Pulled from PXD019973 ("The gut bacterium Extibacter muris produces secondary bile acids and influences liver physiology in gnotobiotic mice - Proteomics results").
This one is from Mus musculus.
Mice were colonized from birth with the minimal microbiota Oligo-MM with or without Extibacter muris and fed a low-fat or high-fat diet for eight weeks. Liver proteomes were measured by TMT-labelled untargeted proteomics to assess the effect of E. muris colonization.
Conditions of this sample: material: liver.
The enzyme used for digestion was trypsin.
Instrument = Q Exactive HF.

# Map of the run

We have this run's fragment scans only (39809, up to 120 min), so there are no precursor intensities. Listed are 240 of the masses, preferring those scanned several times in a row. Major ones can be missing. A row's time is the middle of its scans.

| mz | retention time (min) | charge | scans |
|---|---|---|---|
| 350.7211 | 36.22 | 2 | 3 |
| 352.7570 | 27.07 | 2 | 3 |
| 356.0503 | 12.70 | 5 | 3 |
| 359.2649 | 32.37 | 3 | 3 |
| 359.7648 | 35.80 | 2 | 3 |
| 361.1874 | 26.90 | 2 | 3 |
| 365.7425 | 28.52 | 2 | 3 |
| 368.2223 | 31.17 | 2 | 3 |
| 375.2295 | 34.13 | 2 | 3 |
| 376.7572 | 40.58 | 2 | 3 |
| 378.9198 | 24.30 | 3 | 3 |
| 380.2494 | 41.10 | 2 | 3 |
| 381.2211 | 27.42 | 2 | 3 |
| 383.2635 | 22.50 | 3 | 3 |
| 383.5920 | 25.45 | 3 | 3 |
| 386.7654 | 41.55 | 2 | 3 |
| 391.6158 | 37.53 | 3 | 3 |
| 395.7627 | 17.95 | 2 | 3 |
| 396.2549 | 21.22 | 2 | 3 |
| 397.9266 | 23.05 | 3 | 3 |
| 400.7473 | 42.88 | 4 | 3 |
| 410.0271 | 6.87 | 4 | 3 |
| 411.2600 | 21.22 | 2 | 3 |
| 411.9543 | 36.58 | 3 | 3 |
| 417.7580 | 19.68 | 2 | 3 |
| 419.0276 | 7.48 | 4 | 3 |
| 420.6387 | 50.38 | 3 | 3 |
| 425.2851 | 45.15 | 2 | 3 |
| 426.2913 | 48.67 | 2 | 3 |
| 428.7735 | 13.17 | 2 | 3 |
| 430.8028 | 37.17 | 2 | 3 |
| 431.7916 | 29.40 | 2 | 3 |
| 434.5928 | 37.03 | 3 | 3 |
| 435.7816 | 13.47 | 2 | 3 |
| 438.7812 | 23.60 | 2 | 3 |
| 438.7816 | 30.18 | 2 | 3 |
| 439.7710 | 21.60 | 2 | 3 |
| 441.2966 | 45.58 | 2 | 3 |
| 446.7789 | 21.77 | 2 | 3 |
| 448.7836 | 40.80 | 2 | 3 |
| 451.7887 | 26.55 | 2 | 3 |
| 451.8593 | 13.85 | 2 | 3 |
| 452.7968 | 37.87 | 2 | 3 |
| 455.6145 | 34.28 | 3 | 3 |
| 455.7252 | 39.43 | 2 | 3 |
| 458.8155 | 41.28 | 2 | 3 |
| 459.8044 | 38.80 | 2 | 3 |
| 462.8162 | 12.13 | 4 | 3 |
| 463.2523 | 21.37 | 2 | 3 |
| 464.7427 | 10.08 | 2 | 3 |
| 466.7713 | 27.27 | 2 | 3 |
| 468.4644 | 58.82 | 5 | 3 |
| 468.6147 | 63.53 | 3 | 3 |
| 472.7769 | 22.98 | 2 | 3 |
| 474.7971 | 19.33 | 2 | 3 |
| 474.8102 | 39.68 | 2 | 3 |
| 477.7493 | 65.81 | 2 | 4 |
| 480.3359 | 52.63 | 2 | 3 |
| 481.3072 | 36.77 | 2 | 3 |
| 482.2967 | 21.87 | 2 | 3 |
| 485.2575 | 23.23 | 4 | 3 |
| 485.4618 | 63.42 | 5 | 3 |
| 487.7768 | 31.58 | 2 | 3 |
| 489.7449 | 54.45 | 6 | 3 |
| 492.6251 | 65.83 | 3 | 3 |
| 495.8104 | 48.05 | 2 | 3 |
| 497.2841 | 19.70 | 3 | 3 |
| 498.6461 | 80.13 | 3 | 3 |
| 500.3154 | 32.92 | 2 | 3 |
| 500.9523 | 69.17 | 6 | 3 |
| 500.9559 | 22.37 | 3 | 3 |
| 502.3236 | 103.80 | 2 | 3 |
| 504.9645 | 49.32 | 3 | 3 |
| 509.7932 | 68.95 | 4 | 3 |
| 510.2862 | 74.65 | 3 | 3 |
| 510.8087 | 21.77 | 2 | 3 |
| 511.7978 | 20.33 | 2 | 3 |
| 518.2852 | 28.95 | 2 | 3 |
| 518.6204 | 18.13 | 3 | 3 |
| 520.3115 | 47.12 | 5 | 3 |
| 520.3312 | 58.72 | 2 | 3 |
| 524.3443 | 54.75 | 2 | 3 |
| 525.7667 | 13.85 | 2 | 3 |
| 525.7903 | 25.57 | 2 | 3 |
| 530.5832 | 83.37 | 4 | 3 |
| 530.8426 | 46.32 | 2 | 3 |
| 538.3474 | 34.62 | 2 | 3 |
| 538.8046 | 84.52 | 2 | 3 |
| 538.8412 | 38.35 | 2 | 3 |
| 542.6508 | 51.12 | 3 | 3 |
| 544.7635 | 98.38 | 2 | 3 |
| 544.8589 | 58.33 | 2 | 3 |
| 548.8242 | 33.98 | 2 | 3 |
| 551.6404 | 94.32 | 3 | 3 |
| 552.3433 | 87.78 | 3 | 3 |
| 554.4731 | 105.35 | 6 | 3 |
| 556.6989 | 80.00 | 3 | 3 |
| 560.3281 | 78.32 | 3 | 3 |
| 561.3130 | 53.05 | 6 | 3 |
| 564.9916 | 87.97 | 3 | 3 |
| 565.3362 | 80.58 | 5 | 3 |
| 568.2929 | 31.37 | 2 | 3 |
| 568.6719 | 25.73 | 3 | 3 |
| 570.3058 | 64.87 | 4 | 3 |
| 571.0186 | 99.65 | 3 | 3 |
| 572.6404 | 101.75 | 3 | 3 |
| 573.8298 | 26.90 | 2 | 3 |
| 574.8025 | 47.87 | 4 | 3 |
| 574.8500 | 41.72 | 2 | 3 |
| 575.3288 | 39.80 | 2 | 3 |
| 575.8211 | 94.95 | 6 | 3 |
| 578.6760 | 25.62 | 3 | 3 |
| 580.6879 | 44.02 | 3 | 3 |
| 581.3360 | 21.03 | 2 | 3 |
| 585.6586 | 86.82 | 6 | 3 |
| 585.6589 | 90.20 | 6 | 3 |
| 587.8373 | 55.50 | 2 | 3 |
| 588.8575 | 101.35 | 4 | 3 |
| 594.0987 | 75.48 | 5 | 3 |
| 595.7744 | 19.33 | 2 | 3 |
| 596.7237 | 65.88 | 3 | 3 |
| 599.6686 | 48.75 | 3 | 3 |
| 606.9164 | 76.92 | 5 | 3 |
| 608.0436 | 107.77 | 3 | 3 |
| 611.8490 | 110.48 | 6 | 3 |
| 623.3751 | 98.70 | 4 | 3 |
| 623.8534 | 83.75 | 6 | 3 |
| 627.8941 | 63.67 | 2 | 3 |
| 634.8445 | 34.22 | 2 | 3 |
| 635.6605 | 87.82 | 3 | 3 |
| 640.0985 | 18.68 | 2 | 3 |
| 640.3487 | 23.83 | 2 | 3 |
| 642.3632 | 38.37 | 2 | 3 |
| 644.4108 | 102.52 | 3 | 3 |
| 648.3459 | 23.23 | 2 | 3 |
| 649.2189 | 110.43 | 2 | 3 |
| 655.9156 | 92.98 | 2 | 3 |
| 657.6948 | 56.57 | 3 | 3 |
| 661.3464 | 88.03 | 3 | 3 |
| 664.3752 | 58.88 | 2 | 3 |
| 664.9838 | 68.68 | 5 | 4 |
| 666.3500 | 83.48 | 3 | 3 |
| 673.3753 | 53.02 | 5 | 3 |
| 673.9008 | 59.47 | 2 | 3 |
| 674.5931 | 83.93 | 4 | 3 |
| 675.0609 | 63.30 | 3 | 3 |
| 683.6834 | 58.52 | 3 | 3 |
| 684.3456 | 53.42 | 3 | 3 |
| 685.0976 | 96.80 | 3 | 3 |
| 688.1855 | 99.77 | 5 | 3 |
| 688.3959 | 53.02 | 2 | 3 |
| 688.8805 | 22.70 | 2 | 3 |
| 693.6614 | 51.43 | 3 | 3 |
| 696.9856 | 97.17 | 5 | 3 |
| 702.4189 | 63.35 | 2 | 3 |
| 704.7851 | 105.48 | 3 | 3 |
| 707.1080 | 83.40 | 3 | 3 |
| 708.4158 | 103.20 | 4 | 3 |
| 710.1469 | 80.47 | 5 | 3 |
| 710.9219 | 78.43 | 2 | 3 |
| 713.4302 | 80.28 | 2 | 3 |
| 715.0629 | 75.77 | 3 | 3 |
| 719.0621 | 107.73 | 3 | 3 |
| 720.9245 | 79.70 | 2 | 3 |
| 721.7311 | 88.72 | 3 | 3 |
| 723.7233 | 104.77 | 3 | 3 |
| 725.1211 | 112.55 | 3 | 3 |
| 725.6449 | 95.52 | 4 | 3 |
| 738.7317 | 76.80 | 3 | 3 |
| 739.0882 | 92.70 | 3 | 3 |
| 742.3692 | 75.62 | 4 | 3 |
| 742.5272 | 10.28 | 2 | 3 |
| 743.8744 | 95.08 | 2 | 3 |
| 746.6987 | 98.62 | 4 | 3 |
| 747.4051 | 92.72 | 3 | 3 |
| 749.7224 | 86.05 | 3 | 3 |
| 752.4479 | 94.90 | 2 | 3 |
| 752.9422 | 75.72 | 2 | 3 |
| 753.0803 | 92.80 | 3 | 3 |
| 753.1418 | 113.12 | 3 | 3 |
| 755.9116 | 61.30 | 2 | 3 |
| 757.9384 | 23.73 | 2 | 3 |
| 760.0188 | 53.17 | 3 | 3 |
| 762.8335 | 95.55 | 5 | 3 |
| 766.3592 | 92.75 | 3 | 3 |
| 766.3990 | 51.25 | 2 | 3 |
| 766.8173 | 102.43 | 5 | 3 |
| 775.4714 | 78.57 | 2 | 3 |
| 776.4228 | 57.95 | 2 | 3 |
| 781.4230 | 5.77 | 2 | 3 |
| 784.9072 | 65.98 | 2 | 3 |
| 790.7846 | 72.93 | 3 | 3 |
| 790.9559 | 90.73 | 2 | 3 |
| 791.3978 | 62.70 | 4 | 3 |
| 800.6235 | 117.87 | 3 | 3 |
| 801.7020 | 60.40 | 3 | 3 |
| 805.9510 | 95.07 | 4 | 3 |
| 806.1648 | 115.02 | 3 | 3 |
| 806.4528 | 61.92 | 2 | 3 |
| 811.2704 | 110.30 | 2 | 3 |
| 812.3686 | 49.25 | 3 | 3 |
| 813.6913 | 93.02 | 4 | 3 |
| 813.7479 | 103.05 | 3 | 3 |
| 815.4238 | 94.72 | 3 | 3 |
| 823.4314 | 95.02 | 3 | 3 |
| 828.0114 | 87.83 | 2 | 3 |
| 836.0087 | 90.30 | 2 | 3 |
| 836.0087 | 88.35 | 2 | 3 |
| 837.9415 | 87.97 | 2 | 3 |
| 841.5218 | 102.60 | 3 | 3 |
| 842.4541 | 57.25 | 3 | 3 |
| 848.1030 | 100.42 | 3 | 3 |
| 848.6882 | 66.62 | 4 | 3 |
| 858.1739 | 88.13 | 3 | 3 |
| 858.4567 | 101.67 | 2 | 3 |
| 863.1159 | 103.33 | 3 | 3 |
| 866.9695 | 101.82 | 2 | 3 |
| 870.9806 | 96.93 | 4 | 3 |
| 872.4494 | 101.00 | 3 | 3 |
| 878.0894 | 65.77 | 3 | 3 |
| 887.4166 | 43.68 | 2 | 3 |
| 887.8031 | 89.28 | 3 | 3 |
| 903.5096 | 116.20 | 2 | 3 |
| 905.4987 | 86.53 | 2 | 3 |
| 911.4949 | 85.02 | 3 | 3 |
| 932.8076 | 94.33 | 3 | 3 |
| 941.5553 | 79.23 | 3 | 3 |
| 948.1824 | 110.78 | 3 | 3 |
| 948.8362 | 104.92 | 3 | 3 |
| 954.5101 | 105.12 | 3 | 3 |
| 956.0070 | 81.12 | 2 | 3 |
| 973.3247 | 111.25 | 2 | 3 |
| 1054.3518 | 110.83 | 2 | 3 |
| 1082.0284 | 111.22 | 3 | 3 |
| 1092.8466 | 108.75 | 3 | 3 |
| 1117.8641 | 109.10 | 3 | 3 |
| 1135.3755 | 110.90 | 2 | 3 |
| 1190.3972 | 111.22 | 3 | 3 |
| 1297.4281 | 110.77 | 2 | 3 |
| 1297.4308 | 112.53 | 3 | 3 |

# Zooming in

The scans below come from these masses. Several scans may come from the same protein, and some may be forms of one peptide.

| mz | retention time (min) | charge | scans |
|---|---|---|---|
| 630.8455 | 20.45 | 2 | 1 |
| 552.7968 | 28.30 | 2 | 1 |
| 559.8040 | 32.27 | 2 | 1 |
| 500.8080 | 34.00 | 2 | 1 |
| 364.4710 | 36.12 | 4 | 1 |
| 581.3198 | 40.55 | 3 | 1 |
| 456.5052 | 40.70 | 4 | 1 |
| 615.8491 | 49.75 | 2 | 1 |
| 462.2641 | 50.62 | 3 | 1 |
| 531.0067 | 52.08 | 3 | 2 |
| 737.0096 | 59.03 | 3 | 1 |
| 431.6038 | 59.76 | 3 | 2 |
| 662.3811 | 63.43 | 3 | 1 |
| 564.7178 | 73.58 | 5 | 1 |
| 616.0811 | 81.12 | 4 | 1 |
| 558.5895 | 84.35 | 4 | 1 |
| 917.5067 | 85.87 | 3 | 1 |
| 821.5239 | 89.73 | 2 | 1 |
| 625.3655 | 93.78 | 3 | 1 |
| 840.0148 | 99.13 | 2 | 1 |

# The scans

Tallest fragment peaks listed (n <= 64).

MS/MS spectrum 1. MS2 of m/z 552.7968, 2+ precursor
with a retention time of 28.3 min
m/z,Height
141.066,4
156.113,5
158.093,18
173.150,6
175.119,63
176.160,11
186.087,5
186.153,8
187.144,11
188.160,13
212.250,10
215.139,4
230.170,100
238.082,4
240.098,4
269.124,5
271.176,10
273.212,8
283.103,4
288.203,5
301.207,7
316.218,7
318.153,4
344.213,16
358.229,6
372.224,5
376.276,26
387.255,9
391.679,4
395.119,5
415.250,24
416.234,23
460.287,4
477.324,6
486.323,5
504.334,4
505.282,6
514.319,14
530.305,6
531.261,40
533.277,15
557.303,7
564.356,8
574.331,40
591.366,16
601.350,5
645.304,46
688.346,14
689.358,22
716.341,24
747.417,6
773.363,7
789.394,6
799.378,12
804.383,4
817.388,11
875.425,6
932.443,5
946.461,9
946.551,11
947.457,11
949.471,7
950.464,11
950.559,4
Hits:
* (+229.16)-ADDNATIR 0.99
Fragment matches: cleaved tag (230.170), y1 (175.119), b4 (645.304), y5 (574.331), b3 (531.261), b5 (716.341), b2 (416.234), y6 (689.358), y1-NH3 (158.093), a5 (688.346), b6-H2O (799.378), b6 (817.388), internal TI-CO (187.144), y2-NH3 (271.176), a1 (273.212), b1 (301.207), y5-NH3 (557.303), a6 (789.394), internal NA (186.087), y3-NH3 (372.224), y2 (288.203), y7 (804.383), internal TI (215.139), y4 (460.287)

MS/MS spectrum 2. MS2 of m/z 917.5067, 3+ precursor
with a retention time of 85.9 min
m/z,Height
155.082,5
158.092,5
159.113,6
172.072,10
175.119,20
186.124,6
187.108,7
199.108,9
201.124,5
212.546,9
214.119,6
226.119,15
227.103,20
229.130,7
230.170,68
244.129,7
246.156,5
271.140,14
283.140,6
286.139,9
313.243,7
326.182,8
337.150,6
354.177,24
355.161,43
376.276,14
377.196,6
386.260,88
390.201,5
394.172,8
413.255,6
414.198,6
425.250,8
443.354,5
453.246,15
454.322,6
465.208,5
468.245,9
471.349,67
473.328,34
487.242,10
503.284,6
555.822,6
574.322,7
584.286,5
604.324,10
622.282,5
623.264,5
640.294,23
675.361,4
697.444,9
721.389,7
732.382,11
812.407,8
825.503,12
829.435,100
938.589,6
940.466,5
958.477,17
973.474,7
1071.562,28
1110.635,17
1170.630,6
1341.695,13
Hits:
* LK(+229.16)PEQLGDISVGNVLEPGAGAVMAR 0.99
Fragment matches: y9 (829.435), cleaved tag (230.170), b2 (471.349), internal PEQ (355.161), y11 (1071.562), internal PGAGA (354.177), internal PEQLGD (640.294), internal PE (227.103), y1 (175.119), y10 (958.477), b8 (1110.635), internal PGAGAV (453.246), internal PGA (226.119), internal VGN (271.140), y14 (1341.695), b5 (825.503), y8 (732.382), internal GN (172.072), y6 (604.324), internal PEQL (468.245), b4 (697.444), internal LGD (286.139), internal PE-CO (199.108), y9-NH3 (812.407), internal SVG (244.129), internal SV (187.108), y2-NH3 (229.130), b5 2+ (413.255), internal PEQ-H2O (337.150), y3 (377.196), internal QLGD (414.198), b2-NH3 (454.322), internal NV-CO (186.124), b6 (938.589), internal PGAG (283.140), internal SV-CO (159.113), y12 (1170.630), b8 2+ (555.822), internal NV (214.119), y10-H2O (940.466), a2 (443.354), internal PG (155.082), y2 (246.156), y1-NH3 (158.092), internal IS (201.124), y7 (675.361)

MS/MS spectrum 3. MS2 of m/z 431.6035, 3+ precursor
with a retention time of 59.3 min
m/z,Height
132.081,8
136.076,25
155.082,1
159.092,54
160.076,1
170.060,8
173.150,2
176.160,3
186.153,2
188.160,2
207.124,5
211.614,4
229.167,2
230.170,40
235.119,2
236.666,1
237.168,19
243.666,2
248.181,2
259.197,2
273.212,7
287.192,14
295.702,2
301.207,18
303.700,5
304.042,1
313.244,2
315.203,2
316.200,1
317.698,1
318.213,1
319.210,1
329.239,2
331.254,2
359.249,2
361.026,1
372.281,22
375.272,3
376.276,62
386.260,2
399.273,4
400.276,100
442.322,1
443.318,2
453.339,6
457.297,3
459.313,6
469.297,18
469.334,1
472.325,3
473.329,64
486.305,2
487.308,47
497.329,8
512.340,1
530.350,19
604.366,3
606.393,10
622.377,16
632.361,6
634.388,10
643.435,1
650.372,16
Hits:
* (+229.16)-AVSYLGPK(+229.16) 0.99
Fragment matches: b2 (400.276), y2 (473.329), y1 (376.276), b3 (487.308), cleaved tag (230.170), imm. Y (136.076), a2 (372.281), y2 2+ (237.168), y3 (530.350), b1 (301.207), b3-H2O (469.297), b4 (650.372), a4 (622.377), a1 (273.212), a3 (459.313), b4-H2O (632.361), y1-NH3 (359.249), internal GP (155.082), y4 (643.435), y3-H2O (512.340)

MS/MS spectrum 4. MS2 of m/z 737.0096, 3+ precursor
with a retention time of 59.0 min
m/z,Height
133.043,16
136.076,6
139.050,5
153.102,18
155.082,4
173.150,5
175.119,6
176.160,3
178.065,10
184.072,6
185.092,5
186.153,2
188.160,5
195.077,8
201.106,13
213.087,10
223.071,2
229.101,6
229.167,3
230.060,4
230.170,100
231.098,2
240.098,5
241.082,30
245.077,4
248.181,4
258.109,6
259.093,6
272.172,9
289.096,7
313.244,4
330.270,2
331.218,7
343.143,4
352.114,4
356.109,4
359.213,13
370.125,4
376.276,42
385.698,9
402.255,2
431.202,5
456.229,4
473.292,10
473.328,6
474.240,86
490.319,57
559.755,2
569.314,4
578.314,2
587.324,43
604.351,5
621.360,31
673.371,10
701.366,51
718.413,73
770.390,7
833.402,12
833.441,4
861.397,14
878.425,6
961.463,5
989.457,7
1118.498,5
Hits:
* (+229.16)-EDLNC(+57.02)QEEEDPMNK(+229.16) 0.99
Fragment matches: cleaved tag (230.170), b2 (474.240), y4 (718.413), y2 (490.319), b4 (701.366), b3 (587.324), y1 (376.276), y3 (621.360), internal EE-H2O (241.082), imm. C(cam) (133.043), b5 (861.397), b1 (359.213), internal PM-CO (201.106), a5 (833.402), y2-NH3 (473.292), internal DP (213.087), a4 (673.371), b6 (989.457), internal C(+57.02)Q (289.096), a1 (331.218), internal PM (229.101), internal QE (258.109), internal EE (259.093), internal DP-CO (185.092), internal QE-H2O (240.098), a6 (961.463), b7 (1118.498), internal PMN (343.143), b2-H2O (456.229), y5 (833.441), internal ED (245.077), b3-H2O (569.314), internal EE-CO (231.098)

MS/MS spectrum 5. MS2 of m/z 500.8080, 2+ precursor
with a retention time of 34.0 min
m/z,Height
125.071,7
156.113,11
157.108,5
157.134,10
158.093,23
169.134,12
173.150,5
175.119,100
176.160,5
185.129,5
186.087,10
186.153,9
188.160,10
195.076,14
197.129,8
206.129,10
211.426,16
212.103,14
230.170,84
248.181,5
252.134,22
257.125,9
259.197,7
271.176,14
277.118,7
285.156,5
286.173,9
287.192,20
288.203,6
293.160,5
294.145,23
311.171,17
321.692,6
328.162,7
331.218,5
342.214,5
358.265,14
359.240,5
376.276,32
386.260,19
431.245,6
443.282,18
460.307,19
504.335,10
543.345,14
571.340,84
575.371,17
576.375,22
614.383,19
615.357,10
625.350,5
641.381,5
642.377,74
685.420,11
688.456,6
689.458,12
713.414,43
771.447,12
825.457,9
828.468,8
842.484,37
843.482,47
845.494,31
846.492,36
Hits:
* (+229.16)-GVGQAAIR 0.99
Fragment matches: y1 (175.119), b4 (571.340), cleaved tag (230.170), b5 (642.377), b6 (713.414), y1-NH3 (158.093), b1 (287.192), b2 (386.260), a5 (614.383), b3 (443.282), a4 (543.345), y2-NH3 (271.176), a2 (358.265), a6 (685.420), y6 (615.357), internal GQA (257.125), internal GQAA (328.162), a1 (259.197), y2 (288.203), y3 (359.240), internal VGQ (285.156), y3-NH3 (342.214), y1-H2O (157.108), b5-NH3 (625.350)

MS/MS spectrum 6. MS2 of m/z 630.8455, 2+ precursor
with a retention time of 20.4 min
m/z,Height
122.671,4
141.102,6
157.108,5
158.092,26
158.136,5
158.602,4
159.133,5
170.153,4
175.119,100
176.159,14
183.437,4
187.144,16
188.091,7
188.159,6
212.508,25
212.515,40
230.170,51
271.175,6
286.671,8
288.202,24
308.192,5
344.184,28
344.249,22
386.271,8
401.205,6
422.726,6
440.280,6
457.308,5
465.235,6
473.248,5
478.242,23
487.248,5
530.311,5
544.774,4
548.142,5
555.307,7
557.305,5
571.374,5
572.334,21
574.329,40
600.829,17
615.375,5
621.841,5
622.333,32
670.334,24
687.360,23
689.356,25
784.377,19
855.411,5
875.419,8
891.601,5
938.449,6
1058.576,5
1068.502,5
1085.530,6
Relative to scan 1, the neutral mass is about 156.10 Da heavier. Recurring here: scan 1's y1, y2, y5 and y6. Shifted by that mass: that scan's b1 to 457.308 (b2 here), b2 to 572.334 (b3 here), b3 to 687.360 (b4 here).
Hits:
* (+229.16)-RADDNATIR 0.99
Fragment matches: y1 (175.119), cleaved tag (230.170), y5 (574.329), parent-NH3 2+ (622.333), b4 2+ (344.184), y1-NH3 (158.092), y6 (689.356), b4-NH3 (670.334), y2 (288.202), b7-H2O 2+ (478.242), b4 (687.360), b3 (572.334), b5-NH3 (784.377), b1 (386.271), y8 (875.419), b3-NH3 (555.307), y2-NH3 (271.175), b2-NH3 (440.280), b5 2+ (401.205), y1-H2O (157.108), b7 2+ (487.248), parent-H2O 2+ (621.841), y5-NH3 (557.305), b2 (457.308), b6-NH3 (855.411)

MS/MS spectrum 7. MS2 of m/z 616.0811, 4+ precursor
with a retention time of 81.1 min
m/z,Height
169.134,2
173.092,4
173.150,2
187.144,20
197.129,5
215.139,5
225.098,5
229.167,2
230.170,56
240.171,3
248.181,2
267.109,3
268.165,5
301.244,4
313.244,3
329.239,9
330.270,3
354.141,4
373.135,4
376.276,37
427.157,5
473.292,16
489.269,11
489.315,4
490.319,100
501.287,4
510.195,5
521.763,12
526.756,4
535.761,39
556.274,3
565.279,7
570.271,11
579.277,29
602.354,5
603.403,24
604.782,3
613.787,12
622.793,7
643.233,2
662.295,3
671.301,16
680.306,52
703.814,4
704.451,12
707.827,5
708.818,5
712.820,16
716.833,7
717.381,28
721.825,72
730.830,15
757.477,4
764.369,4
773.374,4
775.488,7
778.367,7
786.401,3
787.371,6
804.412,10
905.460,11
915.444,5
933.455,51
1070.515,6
Hits:
* (+229.16)-VC(+57.02)IDSEHSSDTLLATLNK(+229.16) 0.99
Fragment matches: y2 (490.319), b11-H2O 2+ (721.825), cleaved tag (230.170), b10 2+ (680.306), b6 (933.455), b7 2+ (535.761), y1 (376.276), b8 2+ (579.277), b4 (717.381), y3 (603.403), internal TL-CO (187.144), b10-H2O 2+ (671.301), y2-NH3 (473.292), b11 2+ (730.830), y4 (704.451), b9-H2O 2+ (613.787), b2 (489.269), a6 (905.460), b8-H2O 2+ (570.271), b5 (804.412), b1 (329.239), b9 2+ (622.793), b12-H2O 2+ (778.367), y5 (775.488), b12 2+ (787.371), b7 (1070.515), internal TL-H2O (197.129), b6-H2O (915.444), b3 (602.354), internal TL (215.139), internal HSSD (427.157), internal HS (225.098), y5-H2O (757.477), b7-H2O 2+ (526.756), a1 (301.244), internal SEH (354.141), internal AT (173.092), b5-H2O (786.401), internal EH (267.109)

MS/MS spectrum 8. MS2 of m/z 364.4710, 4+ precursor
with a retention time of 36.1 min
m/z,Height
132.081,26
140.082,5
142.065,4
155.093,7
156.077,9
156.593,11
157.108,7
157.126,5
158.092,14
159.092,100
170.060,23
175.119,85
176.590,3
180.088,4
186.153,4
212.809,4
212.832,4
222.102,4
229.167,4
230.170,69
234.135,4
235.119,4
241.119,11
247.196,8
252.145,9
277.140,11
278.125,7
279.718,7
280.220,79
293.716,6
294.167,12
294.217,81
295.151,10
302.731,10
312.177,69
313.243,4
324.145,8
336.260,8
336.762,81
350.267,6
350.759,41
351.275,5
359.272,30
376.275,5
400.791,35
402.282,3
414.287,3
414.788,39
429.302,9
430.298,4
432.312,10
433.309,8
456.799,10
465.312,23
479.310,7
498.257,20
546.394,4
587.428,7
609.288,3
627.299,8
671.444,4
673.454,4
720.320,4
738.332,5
Hits:
* (+229.16)-K(+229.16)IQEWHR 0.99
Fragment matches: imm. W (159.092), y1 (175.119), b1 2+ (294.217), cleaved tag (230.170), y2 (312.177), b2 2+ (350.759), b3 2+ (414.788), y3 (498.257), y1-NH3 (158.092), y2-H2O (294.167), y3-NH3 2+ (241.119), y2 2+ (156.593), y2-NH3 (295.151), y4 (627.299), internal WH (324.145), b4 2+ (479.310), y1-H2O (157.108), b1 (587.428), y5-NH3 (738.332), y4-H2O (609.288)

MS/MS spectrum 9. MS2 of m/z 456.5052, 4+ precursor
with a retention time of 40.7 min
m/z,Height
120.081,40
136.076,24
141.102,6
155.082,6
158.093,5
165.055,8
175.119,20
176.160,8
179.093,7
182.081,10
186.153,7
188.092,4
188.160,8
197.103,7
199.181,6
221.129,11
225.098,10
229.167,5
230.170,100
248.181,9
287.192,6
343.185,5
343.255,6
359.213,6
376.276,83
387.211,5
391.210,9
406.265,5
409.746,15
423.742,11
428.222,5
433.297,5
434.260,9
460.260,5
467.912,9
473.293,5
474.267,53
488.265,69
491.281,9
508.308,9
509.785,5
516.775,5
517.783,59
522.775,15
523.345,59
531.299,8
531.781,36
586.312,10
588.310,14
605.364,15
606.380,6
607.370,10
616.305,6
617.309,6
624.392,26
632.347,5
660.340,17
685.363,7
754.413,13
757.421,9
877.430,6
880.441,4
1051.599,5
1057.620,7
Hits:
* (+229.16)-GFGR(+14.02)GGAESHTFK(+229.16) 0.85
* none of these 0.15
Fragment matches: cleaved tag (230.170), y1 (376.276), b8 2+ (488.265), y2 (523.345), imm. F (120.081), b9 2+ (531.781), y3 (624.392), b9-H2O 2+ (522.775), b7 2+ (423.742), y3-NH3 (607.370), b3 (491.281), b2 (434.260), b1 (287.192), y3-H2O (606.380), a2 (406.265)

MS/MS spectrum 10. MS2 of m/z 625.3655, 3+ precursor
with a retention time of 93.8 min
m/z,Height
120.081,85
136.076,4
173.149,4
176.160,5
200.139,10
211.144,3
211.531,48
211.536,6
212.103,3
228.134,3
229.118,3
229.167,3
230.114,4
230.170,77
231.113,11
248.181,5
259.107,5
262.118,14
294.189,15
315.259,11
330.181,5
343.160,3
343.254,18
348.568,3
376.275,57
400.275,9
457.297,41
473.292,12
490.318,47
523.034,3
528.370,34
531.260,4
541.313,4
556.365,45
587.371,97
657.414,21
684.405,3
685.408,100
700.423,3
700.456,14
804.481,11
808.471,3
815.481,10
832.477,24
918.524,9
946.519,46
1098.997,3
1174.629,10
Hits:
* (+229.16)-LGGVEFNIDLPNK(+229.16) 0.99
Fragment matches: b5 (685.408), y3 (587.371), imm. F (120.081), cleaved tag (230.170), y1 (376.275), y2 (490.318), b7 (946.519), b4 (556.365), b3 (457.297), a4 (528.370), b6 (832.477), a5 (657.414), b1 (343.254), y3 2+ (294.189), internal FN (262.118), y4 (700.456), y2-NH3 (473.292), a1 (315.259), a6 (804.481), internal NI-CO (200.139), y5 (815.481), b9 (1174.629), b2 (400.275), a7 (918.524), internal NID (343.160), internal VE (229.118), internal PN (212.103), internal LP (211.144), internal NI (228.134)

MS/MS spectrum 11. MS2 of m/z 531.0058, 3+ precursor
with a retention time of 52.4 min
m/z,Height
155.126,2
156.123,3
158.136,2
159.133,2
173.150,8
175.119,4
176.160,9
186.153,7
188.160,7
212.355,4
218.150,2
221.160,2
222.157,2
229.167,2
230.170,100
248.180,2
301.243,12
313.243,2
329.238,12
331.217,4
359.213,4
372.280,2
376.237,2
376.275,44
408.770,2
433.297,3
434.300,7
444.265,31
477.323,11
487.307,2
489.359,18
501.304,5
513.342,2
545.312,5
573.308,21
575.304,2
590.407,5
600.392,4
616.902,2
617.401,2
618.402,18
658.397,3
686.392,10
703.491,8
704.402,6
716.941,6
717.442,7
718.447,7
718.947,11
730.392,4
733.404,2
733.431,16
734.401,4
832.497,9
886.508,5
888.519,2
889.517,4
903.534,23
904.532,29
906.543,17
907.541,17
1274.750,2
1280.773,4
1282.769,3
Hits:
* (+229.16)-EGK(+229.16)DLITK(+229.16) 0.90
Fragment matches: cleaved tag (230.170), y1 (376.275), y2 (477.323), y4 (703.491), b5 2+ (501.304), y3 (590.407), b1 (359.213), a1 (331.217), b4 (888.519), y7 2+ 13C (617.401), y7 2+ (616.902)

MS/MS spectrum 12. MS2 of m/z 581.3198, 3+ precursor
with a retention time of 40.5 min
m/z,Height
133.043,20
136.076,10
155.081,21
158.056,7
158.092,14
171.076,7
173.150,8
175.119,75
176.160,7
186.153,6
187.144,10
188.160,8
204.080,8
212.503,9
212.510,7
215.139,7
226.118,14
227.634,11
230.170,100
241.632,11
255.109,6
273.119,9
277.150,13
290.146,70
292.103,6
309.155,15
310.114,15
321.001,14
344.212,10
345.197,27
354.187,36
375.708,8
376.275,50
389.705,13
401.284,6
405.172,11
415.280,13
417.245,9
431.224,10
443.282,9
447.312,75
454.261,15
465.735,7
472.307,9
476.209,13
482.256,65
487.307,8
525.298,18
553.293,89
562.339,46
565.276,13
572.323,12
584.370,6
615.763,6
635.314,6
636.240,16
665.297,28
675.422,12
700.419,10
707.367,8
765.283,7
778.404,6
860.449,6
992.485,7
Hits:
* (+229.16)-DHAPGATSTLDAK(+229.16) 0.99
Fragment matches: cleaved tag (230.170), b3 (553.293), y2 (447.312), b2 (482.256), y1 (376.275), y3 (562.339), b5 2+ (354.187), b1 (345.197), internal PG (155.081), a3 (525.298), a2 (454.261), internal APG (226.118), b6 2+ (389.705), b3 2+ (277.150), y4 (675.422), b2 2+ (241.632), b7-H2O 2+ (431.224), internal TL-CO (187.144), b5 (707.367), internal TL (215.139), b6 (778.404)

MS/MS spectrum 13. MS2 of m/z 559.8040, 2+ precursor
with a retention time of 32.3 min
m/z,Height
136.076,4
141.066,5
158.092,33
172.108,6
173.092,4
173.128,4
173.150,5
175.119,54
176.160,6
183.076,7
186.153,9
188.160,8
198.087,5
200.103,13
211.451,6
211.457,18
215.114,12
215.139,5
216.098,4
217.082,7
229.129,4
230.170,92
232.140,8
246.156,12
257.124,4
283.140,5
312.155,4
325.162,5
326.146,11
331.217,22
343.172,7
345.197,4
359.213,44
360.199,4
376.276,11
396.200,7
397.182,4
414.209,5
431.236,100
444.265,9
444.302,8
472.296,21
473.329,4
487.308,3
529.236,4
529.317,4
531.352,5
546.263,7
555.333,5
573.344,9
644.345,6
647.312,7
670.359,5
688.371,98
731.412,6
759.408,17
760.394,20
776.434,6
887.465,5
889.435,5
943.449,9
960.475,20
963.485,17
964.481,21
Hits:
* (+229.16)-ELTDAQGR 0.99
Fragment matches: y4 (431.236), b4 (688.371), cleaved tag (230.170), y1 (175.119), b1 (359.213), y1-NH3 (158.092), a1 (331.217), b2 (472.296), y7 (760.394), b5 (759.408), internal AQ (200.103), y2-NH3 (215.114), b3 (573.344), a2 (444.302), y2 (232.140), y6 (647.312), internal TD (217.082), y3-NH3 (343.172), y5 (546.263), internal AQ-CO (172.108), a5 (731.412), b4-H2O (670.359), y4-NH3 (414.209), b3-H2O (555.333), internal LT (215.139), b6 (887.465), y5-NH3 (529.236), internal AQG (257.124), y3 (360.199)

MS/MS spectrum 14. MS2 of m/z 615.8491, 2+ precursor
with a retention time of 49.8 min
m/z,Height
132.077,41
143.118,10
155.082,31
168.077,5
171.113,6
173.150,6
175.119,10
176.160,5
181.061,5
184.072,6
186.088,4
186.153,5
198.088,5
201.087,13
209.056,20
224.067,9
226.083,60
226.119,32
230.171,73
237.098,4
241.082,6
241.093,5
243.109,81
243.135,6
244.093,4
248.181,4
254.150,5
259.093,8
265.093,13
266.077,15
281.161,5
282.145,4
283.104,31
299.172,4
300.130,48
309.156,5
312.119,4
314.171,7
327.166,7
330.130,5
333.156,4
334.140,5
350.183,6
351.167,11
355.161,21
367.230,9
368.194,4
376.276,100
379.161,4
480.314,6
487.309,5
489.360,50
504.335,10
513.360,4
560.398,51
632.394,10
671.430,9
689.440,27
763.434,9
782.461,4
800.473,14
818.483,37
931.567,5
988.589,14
Hits:
* NQGIEEALK(+229.16) 0.99
Fragment matches: y1 (376.276), b2 (243.109), cleaved tag (230.171), b2-NH3 (226.083), y3 (560.398), y2 (489.360), b3 (300.130), y5 (818.483), b3-NH3 (283.104), y4 (689.440), y7 (988.589), y5-H2O (800.473), internal EA (201.087), internal GI-CO (143.118), y4-H2O (671.430), internal EE (259.093), internal EAL (314.171), internal GI (171.113), internal EE-H2O (241.082), internal IE (243.135), y6 (931.567), internal EEA (330.130), internal QG (186.088), internal EEA-H2O (312.119), internal QGI (299.172)

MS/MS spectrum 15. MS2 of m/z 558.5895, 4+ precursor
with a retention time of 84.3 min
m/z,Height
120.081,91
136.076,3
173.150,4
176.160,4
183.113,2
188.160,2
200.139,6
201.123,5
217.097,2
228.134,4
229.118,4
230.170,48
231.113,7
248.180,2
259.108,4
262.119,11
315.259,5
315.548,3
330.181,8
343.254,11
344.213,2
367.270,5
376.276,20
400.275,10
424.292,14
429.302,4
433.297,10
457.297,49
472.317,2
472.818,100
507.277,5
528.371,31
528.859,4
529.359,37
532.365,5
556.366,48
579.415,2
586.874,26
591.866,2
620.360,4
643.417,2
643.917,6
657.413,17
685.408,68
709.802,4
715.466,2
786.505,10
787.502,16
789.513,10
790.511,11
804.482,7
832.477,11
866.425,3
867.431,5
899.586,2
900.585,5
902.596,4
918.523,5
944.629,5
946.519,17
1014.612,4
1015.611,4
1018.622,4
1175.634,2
Against scan 10, this peptide measures about 357.25 Da heavier. Recurring here: scan 10's b1, b2, b3, b4, b5, b6, b7 and y1. Moved by the same mass, divided by the ion's charge: scan 10's y3 to 944.629 (y4 here), y3 2+ to 472.818 (y4 2+ here).
Hits:
* (+229.16)-LGGVEFNIDLPNK(+229.16)K(+229.16) 0.99
Fragment matches: y4 2+ (472.818), imm. F (120.081), b5 (685.408), b3 (457.297), cleaved tag (230.170), b4 (556.366), y5 2+ (529.359), a4 (528.371), y6 2+ (586.874), y1 (376.276), a5 (657.413), b7 (946.519), y3 2+ (424.292), b6 (832.477), b1 (343.254), internal FN (262.119), b2 (400.275), a6 (804.482), internal NI-CO (200.139), y2 2+ (367.270), internal VE-CO (201.123), a7 (918.523), a1 (315.259), y4 (944.629), a3 (429.302), internal VE (229.118), internal NI (228.134), y4 3+ (315.548), y7 2+ (643.417)

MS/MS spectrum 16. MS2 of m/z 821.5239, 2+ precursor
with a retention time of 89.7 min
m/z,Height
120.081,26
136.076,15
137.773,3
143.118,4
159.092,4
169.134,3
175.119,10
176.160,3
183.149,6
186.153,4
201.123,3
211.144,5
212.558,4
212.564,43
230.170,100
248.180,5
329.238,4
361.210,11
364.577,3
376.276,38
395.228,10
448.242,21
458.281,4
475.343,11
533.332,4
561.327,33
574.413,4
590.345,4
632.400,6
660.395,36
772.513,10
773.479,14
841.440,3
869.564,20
Hits:
* (+229.16)-MSLVLPPTVVK(+229.16) 0.99
Fragment matches: cleaved tag (230.170), y1 (376.276), b4 (660.395), b3 (561.327), b2 (448.242), y6 (869.564), b5 (773.479), b1 (361.210), y2 (475.343), y5 (772.513), internal PPTV (395.228), a4 (632.400), internal LP-CO (183.149), internal LP (211.144), y3 (574.413), a3 (533.332), internal SL (201.123)

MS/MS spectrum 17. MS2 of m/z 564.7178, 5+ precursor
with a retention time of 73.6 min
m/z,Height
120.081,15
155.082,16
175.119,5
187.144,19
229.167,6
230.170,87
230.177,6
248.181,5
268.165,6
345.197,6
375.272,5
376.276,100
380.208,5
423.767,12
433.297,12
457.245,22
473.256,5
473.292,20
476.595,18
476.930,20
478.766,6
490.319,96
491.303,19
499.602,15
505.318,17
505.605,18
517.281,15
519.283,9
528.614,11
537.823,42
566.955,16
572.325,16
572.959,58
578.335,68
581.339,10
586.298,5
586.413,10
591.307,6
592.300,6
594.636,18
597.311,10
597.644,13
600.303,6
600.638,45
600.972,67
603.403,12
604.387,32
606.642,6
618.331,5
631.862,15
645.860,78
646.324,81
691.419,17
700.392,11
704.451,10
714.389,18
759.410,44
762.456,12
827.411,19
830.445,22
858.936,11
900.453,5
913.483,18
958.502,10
Hits:
* (+229.16)-K(+229.16)VC(+57.02)IDSEHSSDTLLATLNK(+229.16) isolated at M+1 0.99
Fragment matches: y1 (376.276), y2 (490.319), cleaved tag (230.170), b7 2+ (645.860), b11 3+ (572.959), b5 2+ (537.823), b8 3+ 13C (476.930), y2-NH3 (473.292), b8 3+ (476.595), b8 2+ (714.389), b9 3+ (505.605), y3 (603.403), b3 2+ (423.767), b11 2+ (858.936), b6 2+ (581.339), y4 (704.451), b12 3+ (606.642), b12-H2O 2+ (900.453)

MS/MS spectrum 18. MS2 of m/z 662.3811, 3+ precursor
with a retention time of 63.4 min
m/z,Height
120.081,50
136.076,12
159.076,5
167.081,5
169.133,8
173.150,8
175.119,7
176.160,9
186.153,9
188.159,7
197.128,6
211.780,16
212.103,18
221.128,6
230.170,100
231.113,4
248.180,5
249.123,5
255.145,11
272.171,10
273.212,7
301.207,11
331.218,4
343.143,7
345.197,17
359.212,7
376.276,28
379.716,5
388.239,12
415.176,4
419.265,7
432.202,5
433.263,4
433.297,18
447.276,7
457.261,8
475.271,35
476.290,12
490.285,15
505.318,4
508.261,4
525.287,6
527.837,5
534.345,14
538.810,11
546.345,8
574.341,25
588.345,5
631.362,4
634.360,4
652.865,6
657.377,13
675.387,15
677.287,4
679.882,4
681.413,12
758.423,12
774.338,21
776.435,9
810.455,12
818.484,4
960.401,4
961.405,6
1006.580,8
Hits:
* (+229.16)-DYK(+229.16)NPVEFTGK(+229.16) 0.99
Fragment matches: cleaved tag (230.170), imm. F (120.081), y1 (376.276), y2 (433.297), b1 (345.197), b4 2+ (490.285), y3 (534.345), y4 (681.413), y5 (810.455), imm. Y (136.076), b5 2+ (538.810), y7 (1006.580), b7 2+ (652.865), b6 2+ (588.345), b3 2+ (433.263), b2 (508.261)

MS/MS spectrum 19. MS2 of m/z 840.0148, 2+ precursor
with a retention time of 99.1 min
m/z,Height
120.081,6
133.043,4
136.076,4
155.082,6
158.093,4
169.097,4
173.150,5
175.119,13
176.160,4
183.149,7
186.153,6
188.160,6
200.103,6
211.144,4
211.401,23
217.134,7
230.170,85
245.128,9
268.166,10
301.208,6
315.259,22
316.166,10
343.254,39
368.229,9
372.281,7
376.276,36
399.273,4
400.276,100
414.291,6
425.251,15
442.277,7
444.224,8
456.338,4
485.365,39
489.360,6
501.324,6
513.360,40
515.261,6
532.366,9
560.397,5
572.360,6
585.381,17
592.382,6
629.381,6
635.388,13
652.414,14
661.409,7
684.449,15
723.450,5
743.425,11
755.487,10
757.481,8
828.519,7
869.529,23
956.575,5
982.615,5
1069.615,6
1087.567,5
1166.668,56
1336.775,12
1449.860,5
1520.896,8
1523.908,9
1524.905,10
Hits:
* (+229.16)-LGIPFAQAPLGPLR 0.99
Fragment matches: b2 (400.276), cleaved tag (230.170), y11 (1166.668), b3 (513.360), a3 (485.365), b1 (343.254), a1 (315.259), y4-NH3 (425.251), y6 (652.414), y6-NH3 (635.388), y1 (175.119), y13 (1336.775), internal PFA (316.166), internal GIP (268.166), y3-NH3 (368.229), internal PF (245.128), internal PFAQ (444.224), b5 (757.481), a2 (372.281), internal PF-CO (217.134), internal IP-CO (183.149), y4 (442.277), b6 (828.519), imm. F (120.081), internal GP (155.082), internal AQ (200.103), y10 (1069.615), internal PFAQA (515.261), b7 (956.575), y7 (723.450), internal IP (211.144), y1-NH3 (158.093), internal AP (169.097)

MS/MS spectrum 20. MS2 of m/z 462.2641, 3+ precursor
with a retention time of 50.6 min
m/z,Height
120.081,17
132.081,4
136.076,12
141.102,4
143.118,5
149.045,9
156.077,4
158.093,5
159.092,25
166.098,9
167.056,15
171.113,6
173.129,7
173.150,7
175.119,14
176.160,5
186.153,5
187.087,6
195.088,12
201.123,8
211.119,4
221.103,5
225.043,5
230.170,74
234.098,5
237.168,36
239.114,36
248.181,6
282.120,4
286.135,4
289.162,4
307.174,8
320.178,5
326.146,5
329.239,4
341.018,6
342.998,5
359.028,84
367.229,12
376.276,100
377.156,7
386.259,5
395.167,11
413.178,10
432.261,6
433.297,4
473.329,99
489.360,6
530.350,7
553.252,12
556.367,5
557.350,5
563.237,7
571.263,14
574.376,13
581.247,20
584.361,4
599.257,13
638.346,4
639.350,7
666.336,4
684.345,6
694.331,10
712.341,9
Hits:
* HTSSWLVTPK(+229.16) 0.99
Fragment matches: y1 (376.276), y2 (473.329), cleaved tag (230.170), y2 2+ (237.168), b2 (239.114), imm. W (159.092), b5-H2O (581.247), a5 (571.263), y3 (574.376), b5 (599.257), b4-H2O (395.167), b4 (413.178), b6-H2O (694.331), b6 (712.341), internal VT (201.123), internal VT-CO (173.129), a6 (684.345), b2-H2O (221.103), y3-NH3 (557.350), y3-H2O (556.367), b3 (326.146), a2 (211.119)

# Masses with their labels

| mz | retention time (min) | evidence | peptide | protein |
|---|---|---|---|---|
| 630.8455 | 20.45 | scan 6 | (+229.16)-RADDNATIR | Eif3g |
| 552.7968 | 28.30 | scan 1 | (+229.16)-ADDNATIR | Eif3g |
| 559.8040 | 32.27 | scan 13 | (+229.16)-ELTDAQGR | Echdc3 |
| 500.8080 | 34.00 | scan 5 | (+229.16)-GVGQAAIR | Vcl |
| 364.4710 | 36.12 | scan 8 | (+229.16)-K(+229.16)IQEWHR | Ces3a (or a close relative) |
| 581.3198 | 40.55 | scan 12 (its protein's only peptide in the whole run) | (+229.16)-DHAPGATSTLDAK(+229.16) | Gprin3 (rests on one peptide) |
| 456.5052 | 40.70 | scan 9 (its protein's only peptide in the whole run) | (+229.16)-GFGR(+14.02)GGAESHTFK(+229.16) | Crip1 (rests on one peptide) |
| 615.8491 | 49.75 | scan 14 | NQGIEEALK(+229.16) | Vcl |
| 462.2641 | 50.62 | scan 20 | HTSSWLVTPK(+229.16) | Mug1 (or a close relative) |
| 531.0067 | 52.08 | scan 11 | (+229.16)-EGK(+229.16)DLITK(+229.16) | Ces3a |
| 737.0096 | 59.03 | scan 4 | (+229.16)-EDLNC(+57.02)QEEEDPMNK(+229.16) | Eif3g |
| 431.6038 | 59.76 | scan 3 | (+229.16)-AVSYLGPK(+229.16) | Atox1 |
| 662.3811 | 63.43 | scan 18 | (+229.16)-DYK(+229.16)NPVEFTGK(+229.16) | Fmo5 |
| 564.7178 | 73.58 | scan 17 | (+229.16)-K(+229.16)VC(+57.02)IDSEHSSDTLLATLNK(+229.16) isolated at M+1 | Atox1 |
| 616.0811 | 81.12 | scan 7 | (+229.16)-VC(+57.02)IDSEHSSDTLLATLNK(+229.16) | Atox1 |
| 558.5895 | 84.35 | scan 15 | (+229.16)-LGGVEFNIDLPNK(+229.16)K(+229.16) | Atox1 |
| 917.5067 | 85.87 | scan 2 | LK(+229.16)PEQLGDISVGNVLEPGAGAVMAR | Acaa1a |
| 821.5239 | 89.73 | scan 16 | (+229.16)-MSLVLPPTVVK(+229.16) | Mug1 (or a close relative) |
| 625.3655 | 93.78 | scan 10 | (+229.16)-LGGVEFNIDLPNK(+229.16) | Atox1 |
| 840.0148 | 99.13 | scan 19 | (+229.16)-LGIPFAQAPLGPLR | Ces3a |

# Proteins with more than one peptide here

- Scans 1, 4 and 6: 3 peptides of Eukaryotic translation initiation factor 3 subunit G (Eif3g, Q9Z1D1). These scans cover residues 135-148 and 234-242 of its 320 residues.
- Scans 3, 7, 10, 15 and 17: 5 peptides of Copper transport protein ATOX1 (Atox1, O08997). These scans cover residues 26-57 and 61-68 of its 68 residues.
- Scans 5 and 14: 2 peptides of Vinculin (Vcl, Q64727). These scans cover residues 220-228 and 513-520 of its 1066 residues.
- Scans 8, 11 and 19: 3 peptides of Carboxylesterase 3A (Ces3a, Q63880). These scans cover residues 64-77, 300-307 and 554-560 of its 571 residues. 1 of the peptides could also come from a close relative.
- Scans 16 and 20: 2 peptides of Murinoglobulin-1 (Mug1, P28665). These scans cover residues 856-865 and 933-943 of its 1476 residues. Each could also come from a close relative.